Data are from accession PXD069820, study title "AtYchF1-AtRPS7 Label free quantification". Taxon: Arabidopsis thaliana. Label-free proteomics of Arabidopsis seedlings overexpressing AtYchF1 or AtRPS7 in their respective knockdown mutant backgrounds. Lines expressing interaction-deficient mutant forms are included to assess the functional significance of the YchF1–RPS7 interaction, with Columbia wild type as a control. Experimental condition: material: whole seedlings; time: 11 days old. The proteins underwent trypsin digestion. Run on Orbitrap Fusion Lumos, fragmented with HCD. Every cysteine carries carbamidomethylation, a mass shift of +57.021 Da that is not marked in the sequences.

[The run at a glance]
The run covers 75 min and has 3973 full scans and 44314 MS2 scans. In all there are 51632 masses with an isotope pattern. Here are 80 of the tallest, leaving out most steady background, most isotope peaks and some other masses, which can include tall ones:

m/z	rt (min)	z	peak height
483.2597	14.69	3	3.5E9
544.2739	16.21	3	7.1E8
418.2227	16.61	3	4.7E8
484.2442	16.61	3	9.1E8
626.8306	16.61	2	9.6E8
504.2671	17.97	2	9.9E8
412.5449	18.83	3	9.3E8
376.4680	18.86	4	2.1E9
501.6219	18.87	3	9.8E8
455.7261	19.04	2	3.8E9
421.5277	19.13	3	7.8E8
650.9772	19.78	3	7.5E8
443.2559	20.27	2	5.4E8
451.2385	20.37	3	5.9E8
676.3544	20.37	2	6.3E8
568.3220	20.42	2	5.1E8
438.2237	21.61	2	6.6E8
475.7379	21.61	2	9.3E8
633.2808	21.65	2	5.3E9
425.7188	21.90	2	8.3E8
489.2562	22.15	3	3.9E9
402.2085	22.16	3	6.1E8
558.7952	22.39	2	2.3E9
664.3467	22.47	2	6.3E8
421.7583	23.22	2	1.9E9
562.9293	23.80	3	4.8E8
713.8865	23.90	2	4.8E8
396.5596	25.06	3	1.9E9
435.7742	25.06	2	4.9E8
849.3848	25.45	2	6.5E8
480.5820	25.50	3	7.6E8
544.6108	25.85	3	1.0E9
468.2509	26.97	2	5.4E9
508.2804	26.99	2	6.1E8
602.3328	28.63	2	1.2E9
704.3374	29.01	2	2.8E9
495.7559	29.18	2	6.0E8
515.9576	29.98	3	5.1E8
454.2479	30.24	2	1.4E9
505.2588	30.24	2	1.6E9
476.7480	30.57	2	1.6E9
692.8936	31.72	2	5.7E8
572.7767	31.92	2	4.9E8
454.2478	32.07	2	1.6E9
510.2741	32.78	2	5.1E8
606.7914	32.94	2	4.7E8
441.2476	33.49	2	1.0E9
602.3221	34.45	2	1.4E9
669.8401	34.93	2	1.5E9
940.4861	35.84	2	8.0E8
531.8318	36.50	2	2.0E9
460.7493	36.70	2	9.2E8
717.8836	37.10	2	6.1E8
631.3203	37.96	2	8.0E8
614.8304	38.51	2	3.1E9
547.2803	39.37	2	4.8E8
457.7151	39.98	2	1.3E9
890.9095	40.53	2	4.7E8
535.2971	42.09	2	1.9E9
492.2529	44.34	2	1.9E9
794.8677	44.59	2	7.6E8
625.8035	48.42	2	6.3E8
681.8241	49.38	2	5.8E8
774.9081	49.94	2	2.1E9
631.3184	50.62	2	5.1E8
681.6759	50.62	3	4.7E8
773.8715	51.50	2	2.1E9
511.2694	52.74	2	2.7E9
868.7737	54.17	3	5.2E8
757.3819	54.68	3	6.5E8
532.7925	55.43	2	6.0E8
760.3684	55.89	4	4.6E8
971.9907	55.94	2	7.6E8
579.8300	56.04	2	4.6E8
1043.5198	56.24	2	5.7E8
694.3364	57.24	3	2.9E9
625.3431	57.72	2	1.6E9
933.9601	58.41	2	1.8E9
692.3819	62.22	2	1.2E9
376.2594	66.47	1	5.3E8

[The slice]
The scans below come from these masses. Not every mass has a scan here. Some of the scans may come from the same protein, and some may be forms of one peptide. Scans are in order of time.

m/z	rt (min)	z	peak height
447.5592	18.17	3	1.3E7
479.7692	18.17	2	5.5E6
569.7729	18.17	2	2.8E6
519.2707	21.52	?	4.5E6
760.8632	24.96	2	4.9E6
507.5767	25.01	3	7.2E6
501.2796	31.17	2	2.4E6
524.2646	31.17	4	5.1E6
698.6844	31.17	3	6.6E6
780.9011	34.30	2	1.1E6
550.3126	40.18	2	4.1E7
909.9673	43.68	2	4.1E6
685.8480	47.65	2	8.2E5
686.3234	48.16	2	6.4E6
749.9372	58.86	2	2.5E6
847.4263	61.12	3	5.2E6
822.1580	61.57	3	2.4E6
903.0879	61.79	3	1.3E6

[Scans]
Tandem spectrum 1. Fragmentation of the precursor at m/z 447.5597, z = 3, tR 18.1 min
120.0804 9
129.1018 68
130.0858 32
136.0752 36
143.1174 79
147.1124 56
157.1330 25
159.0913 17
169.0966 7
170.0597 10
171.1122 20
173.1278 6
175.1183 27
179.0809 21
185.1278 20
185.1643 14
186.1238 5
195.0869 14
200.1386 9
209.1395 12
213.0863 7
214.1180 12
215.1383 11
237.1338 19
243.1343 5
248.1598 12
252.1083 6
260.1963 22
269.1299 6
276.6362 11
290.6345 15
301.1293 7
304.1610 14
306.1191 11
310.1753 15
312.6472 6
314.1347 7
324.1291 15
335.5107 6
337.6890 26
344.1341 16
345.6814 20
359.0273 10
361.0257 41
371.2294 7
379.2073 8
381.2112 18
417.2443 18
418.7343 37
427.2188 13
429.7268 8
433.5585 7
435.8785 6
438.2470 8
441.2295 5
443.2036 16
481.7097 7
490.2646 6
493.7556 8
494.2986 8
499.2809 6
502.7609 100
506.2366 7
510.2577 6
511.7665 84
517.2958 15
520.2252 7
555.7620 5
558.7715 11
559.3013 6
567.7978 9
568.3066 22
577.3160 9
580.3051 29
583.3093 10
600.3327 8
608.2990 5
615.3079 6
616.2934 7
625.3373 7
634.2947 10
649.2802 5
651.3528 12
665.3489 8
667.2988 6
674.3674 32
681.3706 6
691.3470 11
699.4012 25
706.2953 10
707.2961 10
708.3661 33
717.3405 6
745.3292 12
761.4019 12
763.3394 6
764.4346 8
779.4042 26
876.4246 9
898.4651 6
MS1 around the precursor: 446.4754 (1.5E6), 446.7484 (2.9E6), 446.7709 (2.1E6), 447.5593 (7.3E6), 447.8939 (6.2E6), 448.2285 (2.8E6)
Sequence: [Carbamyl]-YHVHSPESLTK
Confidence: 85%
Source protein: Proteasome subunit alpha type-4-A (PAC1, O81148)
Explained peaks: 147.1124 [y1 +K], 248.1598 [y2 +T], 577.3160 [y5 +ESL], 674.3674 [y6 +P], 337.6890 [y6++], 761.4019 [y7 +S], 898.4651 [y8 +H], 567.7978 [y10++ +HV], 344.1341 [b2 +[Carbamyl]-YH], 443.2036 [b3 +V], 290.6345 [b4++ +H], 667.2988 [b5 +S], 129.1018 [y1-H2O], 130.0858 [y1-NH3], 559.3013 [y5-H2O], 490.2646 [y9-H2O++], 649.2802 [b5-H2O], 481.7097 [b8-H2O++], 179.0809 [a1], 314.1347 [int SPE], 427.2188 [int PESL], 136.0752 [imm Y]

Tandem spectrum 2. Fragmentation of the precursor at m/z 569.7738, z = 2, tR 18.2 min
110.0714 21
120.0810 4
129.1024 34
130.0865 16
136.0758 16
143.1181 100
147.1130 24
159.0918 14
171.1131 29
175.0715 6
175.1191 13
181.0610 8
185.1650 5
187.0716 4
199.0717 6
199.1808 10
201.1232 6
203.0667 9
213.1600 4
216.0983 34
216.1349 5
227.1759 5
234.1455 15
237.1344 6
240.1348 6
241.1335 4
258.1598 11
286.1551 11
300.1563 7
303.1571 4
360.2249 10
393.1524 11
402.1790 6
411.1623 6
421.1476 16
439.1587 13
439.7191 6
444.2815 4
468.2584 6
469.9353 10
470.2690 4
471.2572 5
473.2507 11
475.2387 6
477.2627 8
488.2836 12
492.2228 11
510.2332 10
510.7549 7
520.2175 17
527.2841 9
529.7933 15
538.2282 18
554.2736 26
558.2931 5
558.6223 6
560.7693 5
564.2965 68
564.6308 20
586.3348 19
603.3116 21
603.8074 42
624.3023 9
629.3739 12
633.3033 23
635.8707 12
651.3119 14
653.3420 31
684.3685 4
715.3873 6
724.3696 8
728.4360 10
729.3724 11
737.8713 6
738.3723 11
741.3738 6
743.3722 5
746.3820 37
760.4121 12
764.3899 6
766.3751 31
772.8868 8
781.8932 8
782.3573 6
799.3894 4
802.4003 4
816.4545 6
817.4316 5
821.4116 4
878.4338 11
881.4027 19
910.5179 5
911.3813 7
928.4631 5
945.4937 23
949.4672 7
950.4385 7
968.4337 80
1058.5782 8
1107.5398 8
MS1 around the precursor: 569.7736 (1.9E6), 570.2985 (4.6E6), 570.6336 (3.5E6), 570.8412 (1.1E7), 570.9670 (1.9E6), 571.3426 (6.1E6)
Sequence: GISDYDQGGVK
Confidence: 99%
Source protein: Peroxisomal and mitochondrial division factor 1 (PMD1, Q9LXR8)
Explained peaks: 147.1130 [y1 +K], 360.2249 [y4 +GGV], 488.2836 [y5 +Q], 603.3116 [y6 +D], 766.3751 [y7 +Y], 881.4027 [y8 +D], 968.4337 [y9 +S], 171.1131 [b2 +GI], 129.1024 [y1-H2O], 130.0865 [y1-NH3], 471.2572 [y5-NH3], 240.1348 [b3-H2O], 143.1181 [a2], 560.7693 [parent-H2O++], 136.0758 [imm Y]

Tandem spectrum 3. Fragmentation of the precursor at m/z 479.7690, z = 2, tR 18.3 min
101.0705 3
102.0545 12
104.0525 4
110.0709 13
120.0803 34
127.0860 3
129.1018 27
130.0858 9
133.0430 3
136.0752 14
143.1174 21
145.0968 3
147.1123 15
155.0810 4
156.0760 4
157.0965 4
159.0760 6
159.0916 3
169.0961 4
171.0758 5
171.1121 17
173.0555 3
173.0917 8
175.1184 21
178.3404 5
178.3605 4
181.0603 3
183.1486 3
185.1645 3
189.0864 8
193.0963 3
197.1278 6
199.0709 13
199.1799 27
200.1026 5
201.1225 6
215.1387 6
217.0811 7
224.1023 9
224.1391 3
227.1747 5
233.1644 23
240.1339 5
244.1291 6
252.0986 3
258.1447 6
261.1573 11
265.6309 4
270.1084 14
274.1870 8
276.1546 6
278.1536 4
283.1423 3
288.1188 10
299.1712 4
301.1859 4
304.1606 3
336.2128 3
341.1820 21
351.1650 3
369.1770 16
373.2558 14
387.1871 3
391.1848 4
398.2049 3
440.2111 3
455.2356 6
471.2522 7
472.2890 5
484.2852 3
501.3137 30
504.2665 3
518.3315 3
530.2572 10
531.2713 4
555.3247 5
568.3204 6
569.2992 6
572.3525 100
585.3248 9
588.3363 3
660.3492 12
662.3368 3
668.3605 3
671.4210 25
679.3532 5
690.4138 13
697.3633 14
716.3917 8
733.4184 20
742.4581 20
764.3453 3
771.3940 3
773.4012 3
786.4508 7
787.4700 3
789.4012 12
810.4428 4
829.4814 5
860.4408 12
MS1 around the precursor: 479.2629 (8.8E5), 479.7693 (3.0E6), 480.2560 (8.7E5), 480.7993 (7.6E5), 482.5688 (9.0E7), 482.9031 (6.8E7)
Sequence: ESAVAQVVR
Confidence: 99%
Source protein: Protein BIIDXI (BDX, Q8LAR0)
Explained peaks: 175.1184 [y1 +R], 274.1870 [y2 +V], 373.2558 [y3 +V], 501.3137 [y4 +Q], 572.3525 [y5 +A], 671.4210 [y6 +V], 336.2128 [y6++], 742.4581 [y7 +A], 829.4814 [y8 +S], 217.0811 [b2 +ES], 288.1188 [b3 +A], 387.1871 [b4 +V], 484.2852 [y4-NH3], 555.3247 [y5-NH3], 199.0709 [b2-H2O], 270.1084 [b3-H2O], 369.1770 [b4-H2O], 440.2111 [b5-H2O], 102.0545 [a1], 189.0864 [a2], 471.2522 [parent-NH3++], 240.1339 [int SAV-H2O], 258.1447 [int SAV], 299.1712 [int VAQ], 101.0705 [imm Q]

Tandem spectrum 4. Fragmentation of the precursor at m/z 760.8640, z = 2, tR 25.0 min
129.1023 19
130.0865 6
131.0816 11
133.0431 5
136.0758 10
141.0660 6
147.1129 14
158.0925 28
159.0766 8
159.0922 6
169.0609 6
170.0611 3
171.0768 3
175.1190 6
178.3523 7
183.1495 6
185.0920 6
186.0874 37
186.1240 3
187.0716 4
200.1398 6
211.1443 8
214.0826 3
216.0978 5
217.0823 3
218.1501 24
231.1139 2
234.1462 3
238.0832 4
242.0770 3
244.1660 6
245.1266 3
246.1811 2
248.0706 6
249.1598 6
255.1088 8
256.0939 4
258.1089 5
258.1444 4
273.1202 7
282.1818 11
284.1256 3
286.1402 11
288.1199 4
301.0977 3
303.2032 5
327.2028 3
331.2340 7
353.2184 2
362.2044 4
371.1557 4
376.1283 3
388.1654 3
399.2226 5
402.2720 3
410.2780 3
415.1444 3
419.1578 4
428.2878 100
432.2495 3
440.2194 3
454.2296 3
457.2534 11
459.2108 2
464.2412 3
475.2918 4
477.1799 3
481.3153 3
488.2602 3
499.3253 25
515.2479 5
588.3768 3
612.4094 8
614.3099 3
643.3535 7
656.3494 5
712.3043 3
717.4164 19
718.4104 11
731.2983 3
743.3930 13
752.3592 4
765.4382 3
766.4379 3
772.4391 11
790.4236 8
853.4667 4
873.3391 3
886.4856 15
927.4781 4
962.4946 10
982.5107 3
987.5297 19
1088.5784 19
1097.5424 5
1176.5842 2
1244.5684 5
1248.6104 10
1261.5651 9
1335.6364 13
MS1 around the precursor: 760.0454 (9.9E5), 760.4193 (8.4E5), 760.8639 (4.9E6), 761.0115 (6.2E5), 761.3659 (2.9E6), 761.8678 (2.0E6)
Sequence: YIDSDHFSVPQGR
Confidence: 90%
Source protein: Protein BIIDXI (BDX, Q8LAR0)
Explained peaks: 175.1190 [y1 +R], 457.2534 [y4 +PQG], 643.3535 [y6 +SV], 790.4236 [y7 +F], 927.4781 [y8 +H], 464.2412 [y8++], 1244.5684 [y11 +DSD], 731.2983 [b6], 158.0925 [y1-NH3], 440.2194 [y4-NH3], 249.1598 [a2], 752.3592 [parent-NH3++], 136.0758 [imm Y]

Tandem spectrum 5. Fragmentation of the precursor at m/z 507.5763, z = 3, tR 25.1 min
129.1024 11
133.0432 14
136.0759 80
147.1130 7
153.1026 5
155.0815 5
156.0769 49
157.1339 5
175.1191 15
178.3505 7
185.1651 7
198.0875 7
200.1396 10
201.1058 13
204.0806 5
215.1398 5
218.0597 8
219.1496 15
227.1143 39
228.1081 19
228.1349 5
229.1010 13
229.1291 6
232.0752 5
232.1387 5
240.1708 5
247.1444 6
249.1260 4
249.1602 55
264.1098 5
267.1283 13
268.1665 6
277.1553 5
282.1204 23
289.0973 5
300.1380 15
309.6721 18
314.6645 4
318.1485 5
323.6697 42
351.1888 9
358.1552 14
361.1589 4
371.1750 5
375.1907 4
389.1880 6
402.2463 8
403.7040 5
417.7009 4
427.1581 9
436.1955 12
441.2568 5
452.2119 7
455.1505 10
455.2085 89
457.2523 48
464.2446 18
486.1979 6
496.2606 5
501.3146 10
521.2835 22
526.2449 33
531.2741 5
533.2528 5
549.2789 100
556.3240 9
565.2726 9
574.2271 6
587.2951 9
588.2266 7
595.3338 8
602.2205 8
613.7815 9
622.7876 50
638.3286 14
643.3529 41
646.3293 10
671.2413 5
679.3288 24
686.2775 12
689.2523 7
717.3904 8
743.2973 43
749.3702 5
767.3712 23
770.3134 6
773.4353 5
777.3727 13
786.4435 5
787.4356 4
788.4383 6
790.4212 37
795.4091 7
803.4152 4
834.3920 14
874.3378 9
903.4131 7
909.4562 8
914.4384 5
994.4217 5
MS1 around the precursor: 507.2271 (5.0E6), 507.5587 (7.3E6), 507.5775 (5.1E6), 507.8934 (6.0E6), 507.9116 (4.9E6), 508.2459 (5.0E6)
Same neutral mass as scan 4, in a different charge state and at about the same time. Shared peaks include that scan's y1, y4, y6, y7 and y8++.
Sequence: YIDSDHFSVPQGR
Confidence: 99%
Source protein: Protein BIIDXI (BDX, Q8LAR0)
Explained peaks: 175.1191 [y1 +R], 232.1387 [y2 +G], 457.2523 [y4 +PQ], 229.1291 [y4++], 556.3240 [y5 +V], 643.3529 [y6 +S], 790.4212 [y7 +F], 464.2446 [y8++ +H], 565.2726 [y10++ +SD], 622.7876 [y11++ +D], 679.3288 [y12++ +I], 277.1553 [b2 +YI], 613.7815 [y11-H2O++], 249.1602 [a2], 455.1505 [int DSDH], 136.0759 [imm Y]

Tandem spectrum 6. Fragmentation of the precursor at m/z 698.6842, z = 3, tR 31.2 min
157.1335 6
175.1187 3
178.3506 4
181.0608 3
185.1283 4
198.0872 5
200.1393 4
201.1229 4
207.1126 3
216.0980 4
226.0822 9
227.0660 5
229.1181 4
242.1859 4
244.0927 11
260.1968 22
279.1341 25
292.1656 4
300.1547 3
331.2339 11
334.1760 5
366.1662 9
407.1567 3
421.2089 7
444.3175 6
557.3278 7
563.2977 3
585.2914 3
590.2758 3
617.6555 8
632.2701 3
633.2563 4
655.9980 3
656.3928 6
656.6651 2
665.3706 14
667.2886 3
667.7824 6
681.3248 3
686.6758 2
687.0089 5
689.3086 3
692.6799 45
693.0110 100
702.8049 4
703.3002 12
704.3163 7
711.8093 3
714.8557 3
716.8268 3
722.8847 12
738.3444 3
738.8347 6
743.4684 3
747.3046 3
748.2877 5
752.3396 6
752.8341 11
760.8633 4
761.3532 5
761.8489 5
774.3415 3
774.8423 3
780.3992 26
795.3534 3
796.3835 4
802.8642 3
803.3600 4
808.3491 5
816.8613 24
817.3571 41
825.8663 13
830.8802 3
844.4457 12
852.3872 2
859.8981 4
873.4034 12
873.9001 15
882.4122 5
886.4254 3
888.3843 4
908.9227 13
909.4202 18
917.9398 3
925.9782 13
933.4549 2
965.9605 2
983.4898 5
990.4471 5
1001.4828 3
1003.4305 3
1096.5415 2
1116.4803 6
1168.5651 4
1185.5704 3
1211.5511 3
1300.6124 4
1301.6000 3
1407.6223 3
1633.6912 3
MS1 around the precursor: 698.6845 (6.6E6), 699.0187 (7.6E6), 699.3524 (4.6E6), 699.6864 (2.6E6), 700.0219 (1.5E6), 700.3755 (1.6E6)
Sequence: QDYKDDATREEAVELALK
Confidence: 99%
Source protein: Proteasome subunit alpha type-4-A (PAC1, O81148)
Explained peaks: 260.1968 [y2 +LK], 331.2339 [y3 +A], 444.3175 [y4 +L], 743.4684 [y7 +AVE], 665.3706 [y12++], 722.8847 [y13++ +D], 780.3992 [y14++ +D], 844.4457 [y15++ +K], 563.2977 [y15+++], 925.9782 [y16++ +Y], 617.6555 [y16+++], 983.4898 [y17++ +D], 655.9980 [y17+++], 244.0927 [b2 +QD], 407.1567 [b3 +Y], 711.8093 [b12++], 825.8663 [b14++ +VE], 882.4122 [b15++ +L], 242.1859 [y2-H2O], 226.0822 [b2-H2O], 227.0660 [b2-NH3], 632.2701 [b5-H2O], 633.2563 [b5-NH3], 667.2886 [b11-H2O++], 667.7824 [b11-NH3++], 702.8049 [b12-H2O++], 703.3002 [b12-NH3++], 752.3396 [b13-H2O++], 752.8341 [b13-NH3++], 1633.6912 [b14-NH3], 816.8613 [b14-H2O++], 817.3571 [b14-NH3++], 873.4034 [b15-H2O++], 873.9001 [b15-NH3++], 908.9227 [b16-H2O++], 909.4202 [b16-NH3++], 965.9605 [b17-NH3++], 216.0980 [a2], 692.6799 [parent-H2O+++], 693.0110 [parent-NH3+++], 157.1335 [int LA-CO], 185.1283 [int LA], 201.1229 [int VE-CO], 229.1181 [int VE], 292.1656 [int YK], 300.1547 [int EAV]

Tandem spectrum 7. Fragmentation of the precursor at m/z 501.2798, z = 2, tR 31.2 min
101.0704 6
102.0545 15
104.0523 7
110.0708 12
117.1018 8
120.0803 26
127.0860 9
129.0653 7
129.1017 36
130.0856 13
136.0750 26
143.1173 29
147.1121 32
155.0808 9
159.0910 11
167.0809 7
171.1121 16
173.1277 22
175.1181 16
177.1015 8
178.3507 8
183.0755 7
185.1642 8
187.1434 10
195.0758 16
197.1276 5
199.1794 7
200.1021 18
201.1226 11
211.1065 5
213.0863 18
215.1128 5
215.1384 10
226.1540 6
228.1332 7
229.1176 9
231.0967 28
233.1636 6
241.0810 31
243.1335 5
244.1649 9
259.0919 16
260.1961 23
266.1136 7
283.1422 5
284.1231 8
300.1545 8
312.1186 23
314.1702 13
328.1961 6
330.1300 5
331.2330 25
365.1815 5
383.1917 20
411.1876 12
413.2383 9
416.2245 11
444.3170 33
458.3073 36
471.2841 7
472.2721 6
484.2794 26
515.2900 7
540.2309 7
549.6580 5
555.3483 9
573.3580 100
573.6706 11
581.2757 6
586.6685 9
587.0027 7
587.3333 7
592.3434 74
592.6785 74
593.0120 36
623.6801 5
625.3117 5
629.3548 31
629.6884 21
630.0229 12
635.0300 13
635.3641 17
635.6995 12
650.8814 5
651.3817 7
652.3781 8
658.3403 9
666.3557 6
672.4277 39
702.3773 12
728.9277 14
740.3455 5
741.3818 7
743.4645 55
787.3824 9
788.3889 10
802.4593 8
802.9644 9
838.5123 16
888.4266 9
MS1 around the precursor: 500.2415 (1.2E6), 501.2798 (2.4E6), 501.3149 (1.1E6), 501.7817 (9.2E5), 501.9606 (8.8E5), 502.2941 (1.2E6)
Compared with scan 6, the neutral mass is about 1092.49 Da lighter. Recurring here: scan 6's y2, y3, y4 and y7.
Sequence: EEAVELALK
Confidence: 99%
Source protein: Proteasome subunit alpha type-4-A (PAC1, O81148)
Explained peaks: 147.1121 [y1 +K], 260.1961 [y2 +L], 331.2330 [y3 +A], 444.3170 [y4 +L], 573.3580 [y5 +E], 672.4277 [y6 +V], 743.4645 [y7 +A], 259.0919 [b2 +EE], 330.1300 [b3 +A], 129.1017 [y1-H2O], 130.0856 [y1-NH3], 555.3483 [y5-H2O], 241.0810 [b2-H2O], 312.1186 [b3-H2O], 411.1876 [b4-H2O], 540.2309 [b5-H2O], 102.0545 [a1], 231.0967 [a2], 300.1545 [int EAV], 314.1702 [int ELA], 413.2383 [int AVEL]

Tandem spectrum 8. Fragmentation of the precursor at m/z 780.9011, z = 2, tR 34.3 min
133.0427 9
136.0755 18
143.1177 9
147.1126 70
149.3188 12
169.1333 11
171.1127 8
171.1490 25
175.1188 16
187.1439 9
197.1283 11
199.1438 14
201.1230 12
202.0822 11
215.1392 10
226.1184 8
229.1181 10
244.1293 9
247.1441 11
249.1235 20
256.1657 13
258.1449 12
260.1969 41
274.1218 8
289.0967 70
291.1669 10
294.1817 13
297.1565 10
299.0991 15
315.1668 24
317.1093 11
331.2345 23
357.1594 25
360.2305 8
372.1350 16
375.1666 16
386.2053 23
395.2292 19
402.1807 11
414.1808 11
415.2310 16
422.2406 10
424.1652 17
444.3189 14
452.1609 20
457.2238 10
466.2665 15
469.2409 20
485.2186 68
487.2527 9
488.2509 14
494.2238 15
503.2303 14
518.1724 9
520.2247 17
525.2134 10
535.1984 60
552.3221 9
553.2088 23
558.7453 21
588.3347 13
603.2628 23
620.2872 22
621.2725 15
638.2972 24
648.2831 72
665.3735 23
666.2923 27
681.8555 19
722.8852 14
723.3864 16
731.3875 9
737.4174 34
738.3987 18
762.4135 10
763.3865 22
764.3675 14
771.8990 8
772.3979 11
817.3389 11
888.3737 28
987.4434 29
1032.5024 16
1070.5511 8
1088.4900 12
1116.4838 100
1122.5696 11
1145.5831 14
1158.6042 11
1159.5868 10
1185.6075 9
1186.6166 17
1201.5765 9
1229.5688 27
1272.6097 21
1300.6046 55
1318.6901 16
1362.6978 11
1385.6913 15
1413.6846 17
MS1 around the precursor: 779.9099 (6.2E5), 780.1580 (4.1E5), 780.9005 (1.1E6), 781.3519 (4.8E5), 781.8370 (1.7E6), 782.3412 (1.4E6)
Sequence: DDATREEAVELALK with an M+1 precursor
Confidence: 99%
Source protein: Proteasome subunit alpha type-4-A (PAC1, O81148)
Explained peaks: 147.1126 [y1 +K], 260.1969 [y2 +L], 331.2345 [y3 +A], 444.3189 [y4 +L], 665.3735 [y12++], 722.8852 [y13++ +D], 817.3389 [b7], 888.3737 [b8 +A], 987.4434 [b9 +V], 494.2238 [b9++], 1116.4838 [b10 +E], 558.7453 [b10++], 1229.5688 [b11 +L], 1300.6046 [b12 +A], 1413.6846 [b13 +L], 485.2186 [b9-H2O++], 1088.4900 [a10], 1201.5765 [a11], 1272.6097 [a12], 1385.6913 [a13], 723.3864 [y13++ 13C]

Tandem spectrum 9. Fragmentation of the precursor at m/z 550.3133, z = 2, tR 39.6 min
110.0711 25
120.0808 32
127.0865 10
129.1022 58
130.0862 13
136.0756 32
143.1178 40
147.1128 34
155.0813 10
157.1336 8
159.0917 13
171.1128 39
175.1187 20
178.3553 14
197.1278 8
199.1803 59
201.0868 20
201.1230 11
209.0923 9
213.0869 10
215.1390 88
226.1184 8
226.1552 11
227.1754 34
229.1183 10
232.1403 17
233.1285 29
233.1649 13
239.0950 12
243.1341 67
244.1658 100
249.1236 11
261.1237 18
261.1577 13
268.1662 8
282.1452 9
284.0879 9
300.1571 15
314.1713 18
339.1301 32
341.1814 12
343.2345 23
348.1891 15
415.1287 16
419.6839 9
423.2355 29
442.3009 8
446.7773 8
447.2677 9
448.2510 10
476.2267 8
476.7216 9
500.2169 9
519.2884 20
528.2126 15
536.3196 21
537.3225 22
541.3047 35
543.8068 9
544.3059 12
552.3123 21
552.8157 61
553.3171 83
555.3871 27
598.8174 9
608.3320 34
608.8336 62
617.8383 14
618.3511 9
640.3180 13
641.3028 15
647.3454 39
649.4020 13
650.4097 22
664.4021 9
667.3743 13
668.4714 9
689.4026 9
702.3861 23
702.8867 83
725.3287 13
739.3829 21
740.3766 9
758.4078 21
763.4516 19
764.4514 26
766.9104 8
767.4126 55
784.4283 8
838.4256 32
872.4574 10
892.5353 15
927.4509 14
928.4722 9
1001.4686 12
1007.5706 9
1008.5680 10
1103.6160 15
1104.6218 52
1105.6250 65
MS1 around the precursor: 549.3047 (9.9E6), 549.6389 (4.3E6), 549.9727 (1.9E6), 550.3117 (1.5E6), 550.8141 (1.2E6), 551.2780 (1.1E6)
Sequence: QGDMILVVPK
Confidence: 99%
Source protein: Protein BIIDXI (BDX, Q8LAR0)
Explained peaks: 147.1128 [y1 +K], 244.1658 [y2 +P], 343.2345 [y3 +V], 442.3009 [y4 +V], 555.3871 [y5 +L], 668.4714 [y6 +I], 129.1022 [y1-H2O], 130.0862 [y1-NH3], 226.1552 [y2-H2O], 284.0879 [b3-NH3], 415.1287 [b4-NH3], 528.2126 [b5-NH3], 640.3180 [b6-H2O], 641.3028 [b6-NH3], 739.3829 [b7-H2O], 541.3047 [parent-H2O++]
Further peaks fit a co-eluting peptide: IEAVEPDKNLITFR, 3+, precursor 548.97. Ions: 175.1187 [y1], 243.1341 [b2], 314.1713 [b3], 423.2355 [y3], 536.3196 [y4], 649.4020 [y5], 763.4516 [y6], 1103.6160 [y9]

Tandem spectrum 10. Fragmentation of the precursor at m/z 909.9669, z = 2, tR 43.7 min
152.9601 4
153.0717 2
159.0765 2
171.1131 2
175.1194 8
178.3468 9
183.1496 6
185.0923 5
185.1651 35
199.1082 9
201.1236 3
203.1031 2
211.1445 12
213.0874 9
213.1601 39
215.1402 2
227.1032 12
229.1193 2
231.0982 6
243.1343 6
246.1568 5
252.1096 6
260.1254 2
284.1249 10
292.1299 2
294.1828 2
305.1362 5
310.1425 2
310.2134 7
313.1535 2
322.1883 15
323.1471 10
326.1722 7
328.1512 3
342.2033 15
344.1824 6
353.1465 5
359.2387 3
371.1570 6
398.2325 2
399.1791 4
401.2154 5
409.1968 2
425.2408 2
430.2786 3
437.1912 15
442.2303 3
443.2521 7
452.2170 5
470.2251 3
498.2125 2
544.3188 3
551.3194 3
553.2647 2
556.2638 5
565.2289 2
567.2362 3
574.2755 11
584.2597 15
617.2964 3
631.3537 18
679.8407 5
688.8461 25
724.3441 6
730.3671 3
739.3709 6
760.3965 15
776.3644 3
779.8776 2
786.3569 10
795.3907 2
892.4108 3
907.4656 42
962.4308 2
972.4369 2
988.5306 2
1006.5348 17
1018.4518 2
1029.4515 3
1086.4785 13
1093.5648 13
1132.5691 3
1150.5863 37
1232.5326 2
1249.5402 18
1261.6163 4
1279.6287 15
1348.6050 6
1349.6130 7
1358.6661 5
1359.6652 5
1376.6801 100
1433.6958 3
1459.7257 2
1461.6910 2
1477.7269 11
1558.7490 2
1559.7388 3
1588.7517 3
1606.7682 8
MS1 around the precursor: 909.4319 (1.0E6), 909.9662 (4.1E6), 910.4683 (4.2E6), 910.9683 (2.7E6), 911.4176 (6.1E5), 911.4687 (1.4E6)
Sequence: VLETPEGSVFESNAIAR
Confidence: 99%
Source protein: Probable elongation factor 1-gamma 1 (At1g09640, O04487)
Explained peaks: 175.1194 [y1 +R], 246.1568 [y2 +A], 359.2387 [y3 +I], 430.2786 [y4 +A], 544.3188 [y5 +N], 631.3537 [y6 +S], 760.3965 [y7 +E], 907.4656 [y8 +F], 1006.5348 [y9 +V], 1093.5648 [y10 +S], 1150.5863 [y11 +G], 1279.6287 [y12 +E], 1376.6801 [y13 +P], 688.8461 [y13++], 1477.7269 [y14 +T], 739.3709 [y14++], 1606.7682 [y15 +E], 213.1601 [b2 +VL], 342.2033 [b3 +E], 443.2521 [b4 +T], 988.5306 [y9-H2O], 1132.5691 [y11-H2O], 1261.6163 [y12-H2O], 1358.6661 [y13-H2O], 1359.6652 [y13-NH3], 679.8407 [y13-H2O++], 1459.7257 [y14-H2O], 730.3671 [y14-H2O++], 1588.7517 [y15-H2O], 425.2408 [b4-H2O], 795.3907 [b8-H2O], 185.1651 [a2], 171.1131 [int TP-CO], 199.1082 [int TP], 203.1031 [int ET-CO], 213.0874 [int ET-H2O], 215.1402 [int LE-CO], 227.1032 [int PE], 231.0982 [int ET], 243.1343 [int LE], 284.1249 [int PEG], 310.1425 [int ETP-H2O], 326.1722 [int LET-H2O], 328.1512 [int ETP], 344.1824 [int LET], 371.1570 [int PEGS], 470.2251 [int PEGSV], 617.2964 [int PEGSVF]

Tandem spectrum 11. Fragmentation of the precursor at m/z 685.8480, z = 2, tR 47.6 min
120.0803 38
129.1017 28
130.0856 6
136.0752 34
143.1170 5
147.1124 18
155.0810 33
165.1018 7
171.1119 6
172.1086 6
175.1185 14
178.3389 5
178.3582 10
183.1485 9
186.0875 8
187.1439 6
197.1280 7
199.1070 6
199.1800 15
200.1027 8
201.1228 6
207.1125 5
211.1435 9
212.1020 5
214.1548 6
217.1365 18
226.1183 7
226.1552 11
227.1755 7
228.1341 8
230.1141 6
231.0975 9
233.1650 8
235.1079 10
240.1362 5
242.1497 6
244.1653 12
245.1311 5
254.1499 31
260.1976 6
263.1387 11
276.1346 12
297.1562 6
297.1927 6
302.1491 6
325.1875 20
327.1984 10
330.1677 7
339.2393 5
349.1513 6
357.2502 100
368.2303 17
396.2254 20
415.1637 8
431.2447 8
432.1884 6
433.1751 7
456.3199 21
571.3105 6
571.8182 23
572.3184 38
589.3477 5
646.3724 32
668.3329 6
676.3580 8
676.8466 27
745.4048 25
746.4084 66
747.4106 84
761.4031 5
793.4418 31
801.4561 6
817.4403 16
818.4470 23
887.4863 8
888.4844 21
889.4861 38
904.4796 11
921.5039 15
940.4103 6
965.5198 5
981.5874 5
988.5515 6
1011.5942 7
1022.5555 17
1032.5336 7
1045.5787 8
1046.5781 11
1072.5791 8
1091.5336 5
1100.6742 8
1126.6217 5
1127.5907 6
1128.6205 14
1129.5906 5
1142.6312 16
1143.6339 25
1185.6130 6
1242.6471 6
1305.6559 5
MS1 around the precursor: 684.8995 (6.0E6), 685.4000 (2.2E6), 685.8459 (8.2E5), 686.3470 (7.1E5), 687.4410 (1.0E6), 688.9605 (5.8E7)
Sequence: QGYTQFGGLRPF
Confidence: 99%
Source protein: Proteasome subunit alpha type-4-A (PAC1, O81148)
Explained peaks: 263.1387 [y2 +PF], 589.3477 [y5 +GLR], 646.3724 [y6 +G], 793.4418 [y7 +F], 921.5039 [y8 +Q], 1022.5555 [y9 +T], 1185.6130 [y10 +Y], 1242.6471 [y11 +G], 186.0875 [b2 +QG], 349.1513 [b3 +Y], 245.1311 [y2-H2O], 572.3184 [y5-NH3], 904.4796 [y8-NH3], 432.1884 [b4-H2O], 433.1751 [b4-NH3], 1091.5336 [b10-NH3], 676.8466 [parent-H2O++], 228.1341 [int GGL], 120.0803 [imm F], 136.0752 [imm Y]

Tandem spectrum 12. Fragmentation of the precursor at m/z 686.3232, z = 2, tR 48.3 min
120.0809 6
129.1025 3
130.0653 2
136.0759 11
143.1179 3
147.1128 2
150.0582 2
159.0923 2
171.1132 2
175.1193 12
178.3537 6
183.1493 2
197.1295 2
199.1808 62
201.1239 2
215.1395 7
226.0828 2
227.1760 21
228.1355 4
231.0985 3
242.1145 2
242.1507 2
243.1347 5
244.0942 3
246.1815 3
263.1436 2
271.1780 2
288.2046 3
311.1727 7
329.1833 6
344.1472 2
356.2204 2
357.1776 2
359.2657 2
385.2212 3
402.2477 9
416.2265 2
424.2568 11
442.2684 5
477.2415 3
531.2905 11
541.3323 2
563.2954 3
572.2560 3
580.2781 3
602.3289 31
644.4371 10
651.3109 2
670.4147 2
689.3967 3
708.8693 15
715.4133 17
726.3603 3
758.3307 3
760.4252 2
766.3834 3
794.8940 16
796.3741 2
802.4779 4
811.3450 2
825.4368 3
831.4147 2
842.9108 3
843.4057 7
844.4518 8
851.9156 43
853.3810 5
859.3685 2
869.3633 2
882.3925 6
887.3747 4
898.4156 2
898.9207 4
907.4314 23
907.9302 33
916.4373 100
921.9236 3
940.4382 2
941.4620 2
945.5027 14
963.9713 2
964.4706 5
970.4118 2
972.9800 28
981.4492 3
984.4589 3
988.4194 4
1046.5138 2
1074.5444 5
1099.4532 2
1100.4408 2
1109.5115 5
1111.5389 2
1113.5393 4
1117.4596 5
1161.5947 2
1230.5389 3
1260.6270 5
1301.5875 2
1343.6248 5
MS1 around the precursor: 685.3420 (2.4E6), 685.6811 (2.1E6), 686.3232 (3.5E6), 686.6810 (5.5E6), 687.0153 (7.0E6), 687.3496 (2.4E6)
Sequence: IDDHVACAVAGIM
Confidence: 85%
Source protein: Proteasome subunit alpha type-4-A (PAC1, O81148) (or a close relative)
Explained peaks: 150.0582 [y1 +M], 263.1436 [y2 +I], 344.1472 [b3 +IDD], 580.2781 [b5 +HV], 651.3109 [b6 +A], 811.3450 [b7 +C], 882.3925 [b8 +A], 981.4492 [b9 +V], 1109.5115 [b11 +AG], 201.1239 [a2]

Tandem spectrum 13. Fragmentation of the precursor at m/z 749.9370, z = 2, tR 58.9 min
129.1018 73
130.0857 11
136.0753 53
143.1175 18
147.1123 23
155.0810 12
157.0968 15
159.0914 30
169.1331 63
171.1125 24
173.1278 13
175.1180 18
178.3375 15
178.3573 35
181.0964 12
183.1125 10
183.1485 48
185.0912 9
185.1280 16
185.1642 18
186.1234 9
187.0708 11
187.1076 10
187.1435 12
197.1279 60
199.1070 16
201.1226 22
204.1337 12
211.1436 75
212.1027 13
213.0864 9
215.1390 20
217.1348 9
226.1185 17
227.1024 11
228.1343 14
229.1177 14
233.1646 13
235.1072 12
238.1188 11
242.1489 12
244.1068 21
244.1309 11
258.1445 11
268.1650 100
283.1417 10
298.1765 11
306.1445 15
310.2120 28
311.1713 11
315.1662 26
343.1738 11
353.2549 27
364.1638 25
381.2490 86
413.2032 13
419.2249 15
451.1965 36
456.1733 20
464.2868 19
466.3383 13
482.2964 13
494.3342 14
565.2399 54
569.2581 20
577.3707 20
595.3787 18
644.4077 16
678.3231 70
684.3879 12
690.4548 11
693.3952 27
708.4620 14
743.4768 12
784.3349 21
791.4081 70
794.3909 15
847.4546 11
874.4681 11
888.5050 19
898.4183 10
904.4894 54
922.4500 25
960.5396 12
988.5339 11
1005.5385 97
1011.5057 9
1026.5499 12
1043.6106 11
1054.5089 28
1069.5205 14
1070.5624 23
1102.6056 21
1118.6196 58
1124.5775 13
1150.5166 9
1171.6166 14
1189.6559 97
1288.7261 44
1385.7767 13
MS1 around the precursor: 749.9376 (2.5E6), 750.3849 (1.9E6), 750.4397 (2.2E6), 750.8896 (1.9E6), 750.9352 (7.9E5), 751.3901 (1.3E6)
Sequence: IPVALTLLLNSCGK
Confidence: 99%
Source protein: Putative lipid-binding protein At4g00165 (At4g00165, Q8RW93)
Explained peaks: 147.1123 [y1 +K], 204.1337 [y2 +G], 364.1638 [y3 +C], 451.1965 [y4 +S], 565.2399 [y5 +N], 678.3231 [y6 +L], 791.4081 [y7 +L], 904.4894 [y8 +L], 1005.5385 [y9 +T], 1118.6196 [y10 +L], 1189.6559 [y11 +A], 1288.7261 [y12 +V], 1385.7767 [y13 +P], 693.3952 [y13++], 211.1436 [b2 +IP], 310.2120 [b3 +V], 381.2490 [b4 +A], 494.3342 [b5 +L], 595.3787 [b6 +T], 708.4620 [b7 +L], 129.1018 [y1-H2O], 130.0857 [y1-NH3], 186.1234 [y2-H2O], 187.1076 [y2-NH3], 684.3879 [y13-H2O++], 577.3707 [b6-H2O], 690.4548 [b7-H2O], 183.1485 [a2], 353.2549 [a4], 466.3383 [a5], 143.1175 [int VA-CO], 169.1331 [int PV-CO], 171.1125 [int VA], 185.1280 [int AL], 187.1435 [int LT-CO], 197.1279 [int PV], 215.1390 [int LT], 228.1343 [int LN], 268.1650 [int PVA], 315.1662 [int LNS], 482.2964 [int PVALT]

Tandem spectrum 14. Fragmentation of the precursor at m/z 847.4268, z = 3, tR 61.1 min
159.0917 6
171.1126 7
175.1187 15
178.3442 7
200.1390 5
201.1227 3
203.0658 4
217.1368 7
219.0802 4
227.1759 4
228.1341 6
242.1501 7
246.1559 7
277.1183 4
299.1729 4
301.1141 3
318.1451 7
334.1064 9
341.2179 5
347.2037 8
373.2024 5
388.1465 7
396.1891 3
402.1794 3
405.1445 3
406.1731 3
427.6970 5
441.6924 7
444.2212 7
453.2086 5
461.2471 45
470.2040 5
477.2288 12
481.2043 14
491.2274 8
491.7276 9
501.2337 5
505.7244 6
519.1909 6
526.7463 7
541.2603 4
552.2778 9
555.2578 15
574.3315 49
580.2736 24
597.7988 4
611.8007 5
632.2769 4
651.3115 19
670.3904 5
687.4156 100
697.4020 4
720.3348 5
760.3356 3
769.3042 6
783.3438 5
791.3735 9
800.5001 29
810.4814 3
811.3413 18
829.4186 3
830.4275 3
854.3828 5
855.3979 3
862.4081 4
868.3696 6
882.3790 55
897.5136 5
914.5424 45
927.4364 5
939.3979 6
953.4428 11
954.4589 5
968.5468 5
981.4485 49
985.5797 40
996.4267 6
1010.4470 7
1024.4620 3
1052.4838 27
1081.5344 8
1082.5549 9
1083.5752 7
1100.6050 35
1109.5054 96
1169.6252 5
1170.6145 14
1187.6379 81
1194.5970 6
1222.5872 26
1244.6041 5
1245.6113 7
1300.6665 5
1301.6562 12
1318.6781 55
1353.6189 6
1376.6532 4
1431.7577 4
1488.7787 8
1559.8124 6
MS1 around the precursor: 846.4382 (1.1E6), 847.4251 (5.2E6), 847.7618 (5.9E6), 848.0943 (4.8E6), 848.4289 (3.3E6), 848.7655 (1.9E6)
Compared with scan 12, the neutral mass is about 1168.63 Da heavier. The peaks in common include that scan's b5, b6, b7, b8, b9 and b11. Shifted by that mass: that scan's y1 to 1318.6781 (y12 here), y2 to 1431.7577 (y13 here).
Sequence: IDDHVACAVAGIMSDANILINTAR
Confidence: 99%
Source protein: Proteasome subunit alpha type-4-A (PAC1, O81148) (or a close relative)
Explained peaks: 175.1187 [y1 +R], 246.1559 [y2 +A], 347.2037 [y3 +T], 461.2471 [y4 +N], 574.3315 [y5 +I], 687.4156 [y6 +L], 800.5001 [y7 +I], 914.5424 [y8 +N], 985.5797 [y9 +A], 1100.6050 [y10 +D], 1187.6379 [y11 +S], 1318.6781 [y12 +M], 1431.7577 [y13 +I], 1488.7787 [y14 +G], 1559.8124 [y15 +A], 481.2043 [b4], 580.2736 [b5 +V], 651.3115 [b6 +A], 811.3413 [b7 +C], 406.1731 [b7++], 882.3790 [b8 +A], 441.6924 [b8++], 981.4485 [b9 +V], 491.2274 [b9++], 1052.4838 [b10 +A], 526.7463 [b10++], 1109.5054 [b11 +G], 555.2578 [b11++], 1222.5872 [b12 +I], 611.8007 [b12++], 1353.6189 [b13 +M], 927.4364 [b18++], 444.2212 [y4-NH3], 670.3904 [y6-NH3], 897.5136 [y8-NH3], 968.5468 [y9-NH3], 1083.5752 [y10-NH3], 1169.6252 [y11-H2O], 1170.6145 [y11-NH3], 1300.6665 [y12-H2O], 1301.6562 [y12-NH3], 201.1227 [a2], 453.2086 [a4], 552.2778 [a5], 783.3438 [a7], 854.3828 [a8], 1194.5970 [a12], 171.1126 [int VA], 200.1390 [int NI-CO], 203.0658 [int SD], 219.0802 [int MS], 227.1759 [int IL], 228.1341 [int NI], 242.1501 [int AVA], 299.1729 [int ANI], 301.1141 [int DAN], 334.1064 [int MSD], 341.2179 [int NIL], 388.1465 [int SDAN], 402.1794 [int VACA], 405.1445 [int MSDA], 491.7276 [b9++ 13C]

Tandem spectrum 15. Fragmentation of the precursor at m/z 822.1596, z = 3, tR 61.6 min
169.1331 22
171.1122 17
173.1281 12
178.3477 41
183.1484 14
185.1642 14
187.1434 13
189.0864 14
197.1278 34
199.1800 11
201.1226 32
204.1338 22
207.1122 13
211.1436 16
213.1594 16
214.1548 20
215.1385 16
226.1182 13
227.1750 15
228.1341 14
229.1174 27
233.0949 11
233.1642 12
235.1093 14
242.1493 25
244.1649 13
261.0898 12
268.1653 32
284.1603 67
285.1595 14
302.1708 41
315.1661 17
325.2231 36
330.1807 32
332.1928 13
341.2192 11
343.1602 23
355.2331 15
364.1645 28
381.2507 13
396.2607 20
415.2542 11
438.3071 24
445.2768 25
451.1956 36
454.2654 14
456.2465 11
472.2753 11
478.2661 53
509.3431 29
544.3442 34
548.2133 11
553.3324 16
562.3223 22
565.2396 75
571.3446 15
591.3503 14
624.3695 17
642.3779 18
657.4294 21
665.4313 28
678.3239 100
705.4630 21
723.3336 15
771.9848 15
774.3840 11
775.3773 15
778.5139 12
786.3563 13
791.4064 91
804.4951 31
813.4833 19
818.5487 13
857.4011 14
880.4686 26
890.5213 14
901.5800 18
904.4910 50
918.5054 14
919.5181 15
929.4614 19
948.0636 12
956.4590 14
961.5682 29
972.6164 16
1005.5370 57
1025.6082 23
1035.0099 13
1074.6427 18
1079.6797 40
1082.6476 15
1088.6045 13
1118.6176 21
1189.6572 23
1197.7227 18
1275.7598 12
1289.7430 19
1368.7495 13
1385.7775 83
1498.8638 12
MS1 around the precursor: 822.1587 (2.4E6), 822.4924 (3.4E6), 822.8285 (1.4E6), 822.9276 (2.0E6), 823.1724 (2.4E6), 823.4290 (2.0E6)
Compared with scan 13, this peptide measures about 965.60 Da heavier. The peaks in common include scan 13's y5, y6, y7, y8, y9, y10, y11 and y13.
Sequence: TSILGVAPVKIPVALTLLLNSCGK
Confidence: 99%
Source protein: Putative lipid-binding protein At4g00165 (At4g00165, Q8RW93)
Explained peaks: 204.1338 [y2 +GK], 364.1645 [y3 +C], 451.1956 [y4 +S], 565.2396 [y5 +N], 678.3239 [y6 +L], 791.4064 [y7 +L], 904.4910 [y8 +L], 1005.5370 [y9 +T], 1118.6176 [y10 +L], 1189.6572 [y11 +A], 1385.7775 [y13 +PV], 1498.8638 [y14 +I], 1025.6082 [y20++], 189.0864 [b2 +TS], 302.1708 [b3 +I], 415.2542 [b4 +L], 472.2753 [b5 +G], 571.3446 [b6 +V], 642.3779 [b7 +A], 1079.6797 [b11], 548.2133 [y5-NH3], 774.3840 [y7-NH3], 1368.7495 [y13-NH3], 284.1603 [b3-H2O], 454.2654 [b5-H2O], 553.3324 [b6-H2O], 624.3695 [b7-H2O], 771.9848 [b16-H2O++], 169.1331 [int PV-CO], 171.1122 [int LG], 173.1281 [int SI-CO], 183.1484 [int IP-CO], 187.1434 [int LT-CO], 197.1278 [int PV], 199.1800 [int IL-CO], 201.1226 [int SI], 211.1436 [int IP], 215.1385 [int LT], 227.1750 [int IL], 228.1341 [int LN], 268.1653 [int VAP], 315.1661 [int LNS], 325.2231 [int PVK], 341.2192 [int LLN], 381.2507 [int IPVA], 396.2607 [int APVK], 438.3071 [int PVKI]
Further peaks fit a co-eluting peptide: FSLVEMEPTTFFVPHHLDADAVFIVLQGK, 4+, precursor 822.68. Ions: 235.1093 [b2], 332.1928 [y3], 445.2768 [y4], 544.3442 [y5], 657.4294 [y6], 804.4951 [y7]

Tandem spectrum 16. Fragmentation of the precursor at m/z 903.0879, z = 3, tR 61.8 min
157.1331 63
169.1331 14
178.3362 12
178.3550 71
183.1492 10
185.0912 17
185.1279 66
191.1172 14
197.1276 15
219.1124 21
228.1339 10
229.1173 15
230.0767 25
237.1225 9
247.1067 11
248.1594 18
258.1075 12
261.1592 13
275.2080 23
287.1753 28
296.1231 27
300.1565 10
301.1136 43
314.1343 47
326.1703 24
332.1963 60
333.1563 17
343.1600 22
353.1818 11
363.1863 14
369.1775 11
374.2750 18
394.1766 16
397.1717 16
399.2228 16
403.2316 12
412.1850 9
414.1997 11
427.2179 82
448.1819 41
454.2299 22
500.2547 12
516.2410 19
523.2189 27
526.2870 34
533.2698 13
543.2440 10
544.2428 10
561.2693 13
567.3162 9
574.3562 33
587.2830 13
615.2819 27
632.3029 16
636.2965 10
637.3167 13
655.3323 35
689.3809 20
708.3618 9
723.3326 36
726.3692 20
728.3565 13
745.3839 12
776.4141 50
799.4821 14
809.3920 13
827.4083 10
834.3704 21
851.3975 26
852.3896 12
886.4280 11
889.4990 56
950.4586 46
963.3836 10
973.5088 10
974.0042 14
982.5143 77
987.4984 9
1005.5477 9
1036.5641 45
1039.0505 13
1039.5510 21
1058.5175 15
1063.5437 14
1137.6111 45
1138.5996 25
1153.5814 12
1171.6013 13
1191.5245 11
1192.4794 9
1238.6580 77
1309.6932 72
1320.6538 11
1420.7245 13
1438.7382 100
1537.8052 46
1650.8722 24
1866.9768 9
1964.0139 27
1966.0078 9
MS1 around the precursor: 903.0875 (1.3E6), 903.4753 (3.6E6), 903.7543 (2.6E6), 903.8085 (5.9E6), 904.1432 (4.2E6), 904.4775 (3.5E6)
Sequence: YTFMYQEPMPVEQLVQSLCDTK
Confidence: 90%
Source protein: Proteasome subunit alpha type-4-A (PAC1, O81148)
Explained peaks: 248.1594 [y2 +TK], 363.1863 [y3 +D], 523.2189 [y4 +C], 636.2965 [y5 +L], 723.3326 [y6 +S], 851.3975 [y7 +Q], 950.4586 [y8 +V], 1063.5437 [y9 +L], 1320.6538 [y11 +EQ], 412.1850 [b3 +YTF], 963.3836 [b7], 834.3704 [y7-NH3], 247.1067 [b2-H2O], 394.1766 [b3-H2O], 237.1225 [a2]

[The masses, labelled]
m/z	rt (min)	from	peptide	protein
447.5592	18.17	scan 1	[Carbamyl]-YHVHSPESLTK	PAC1
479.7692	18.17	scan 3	ESAVAQVVR	BDX
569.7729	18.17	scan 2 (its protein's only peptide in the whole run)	GISDYDQGGVK	PMD1 (rests on one peptide)
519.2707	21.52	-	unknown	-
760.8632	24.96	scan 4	YIDSDHFSVPQGR	BDX
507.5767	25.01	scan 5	YIDSDHFSVPQGR	BDX
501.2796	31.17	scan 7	EEAVELALK	PAC1
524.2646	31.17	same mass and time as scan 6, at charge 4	QDYKDDATREEAVELALK	PAC1
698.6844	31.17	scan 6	QDYKDDATREEAVELALK	PAC1
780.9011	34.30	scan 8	DDATREEAVELALK with an M+1 precursor	PAC1
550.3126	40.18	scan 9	QGDMILVVPK	BDX
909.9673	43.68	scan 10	VLETPEGSVFESNAIAR	At1g09640
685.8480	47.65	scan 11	QGYTQFGGLRPF	PAC1
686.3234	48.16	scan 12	IDDHVACAVAGIM	PAC1 (or a close relative)
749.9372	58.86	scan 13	IPVALTLLLNSCGK	At4g00165
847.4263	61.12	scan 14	IDDHVACAVAGIMSDANILINTAR	PAC1 (or a close relative)
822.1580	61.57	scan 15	TSILGVAPVKIPVALTLLLNSCGK	At4g00165
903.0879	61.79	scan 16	YTFMYQEPMPVEQLVQSLCDTK	PAC1

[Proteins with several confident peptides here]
- Scans 1, 6, 7, 8, 11, 12, 14 and 16: 8 peptides of Proteasome subunit alpha type-4-A (PAC1, O81148). These scans cover residues 68-91, 97-130, 177-194 and 225-235 of its 250 residues. 2 of the peptides could also come from a close relative.
- Scans 3, 4, 5 and 9: 3 peptides of Protein BIIDXI (BDX, Q8LAR0). These scans cover residues 70-79, 239-251 and 261-269 of its 365 residues.
- Scans 13 and 15: 2 peptides of Putative lipid-binding protein At4g00165 (At4g00165, Q8RW93). These scans cover residues 97-120 of its 128 residues.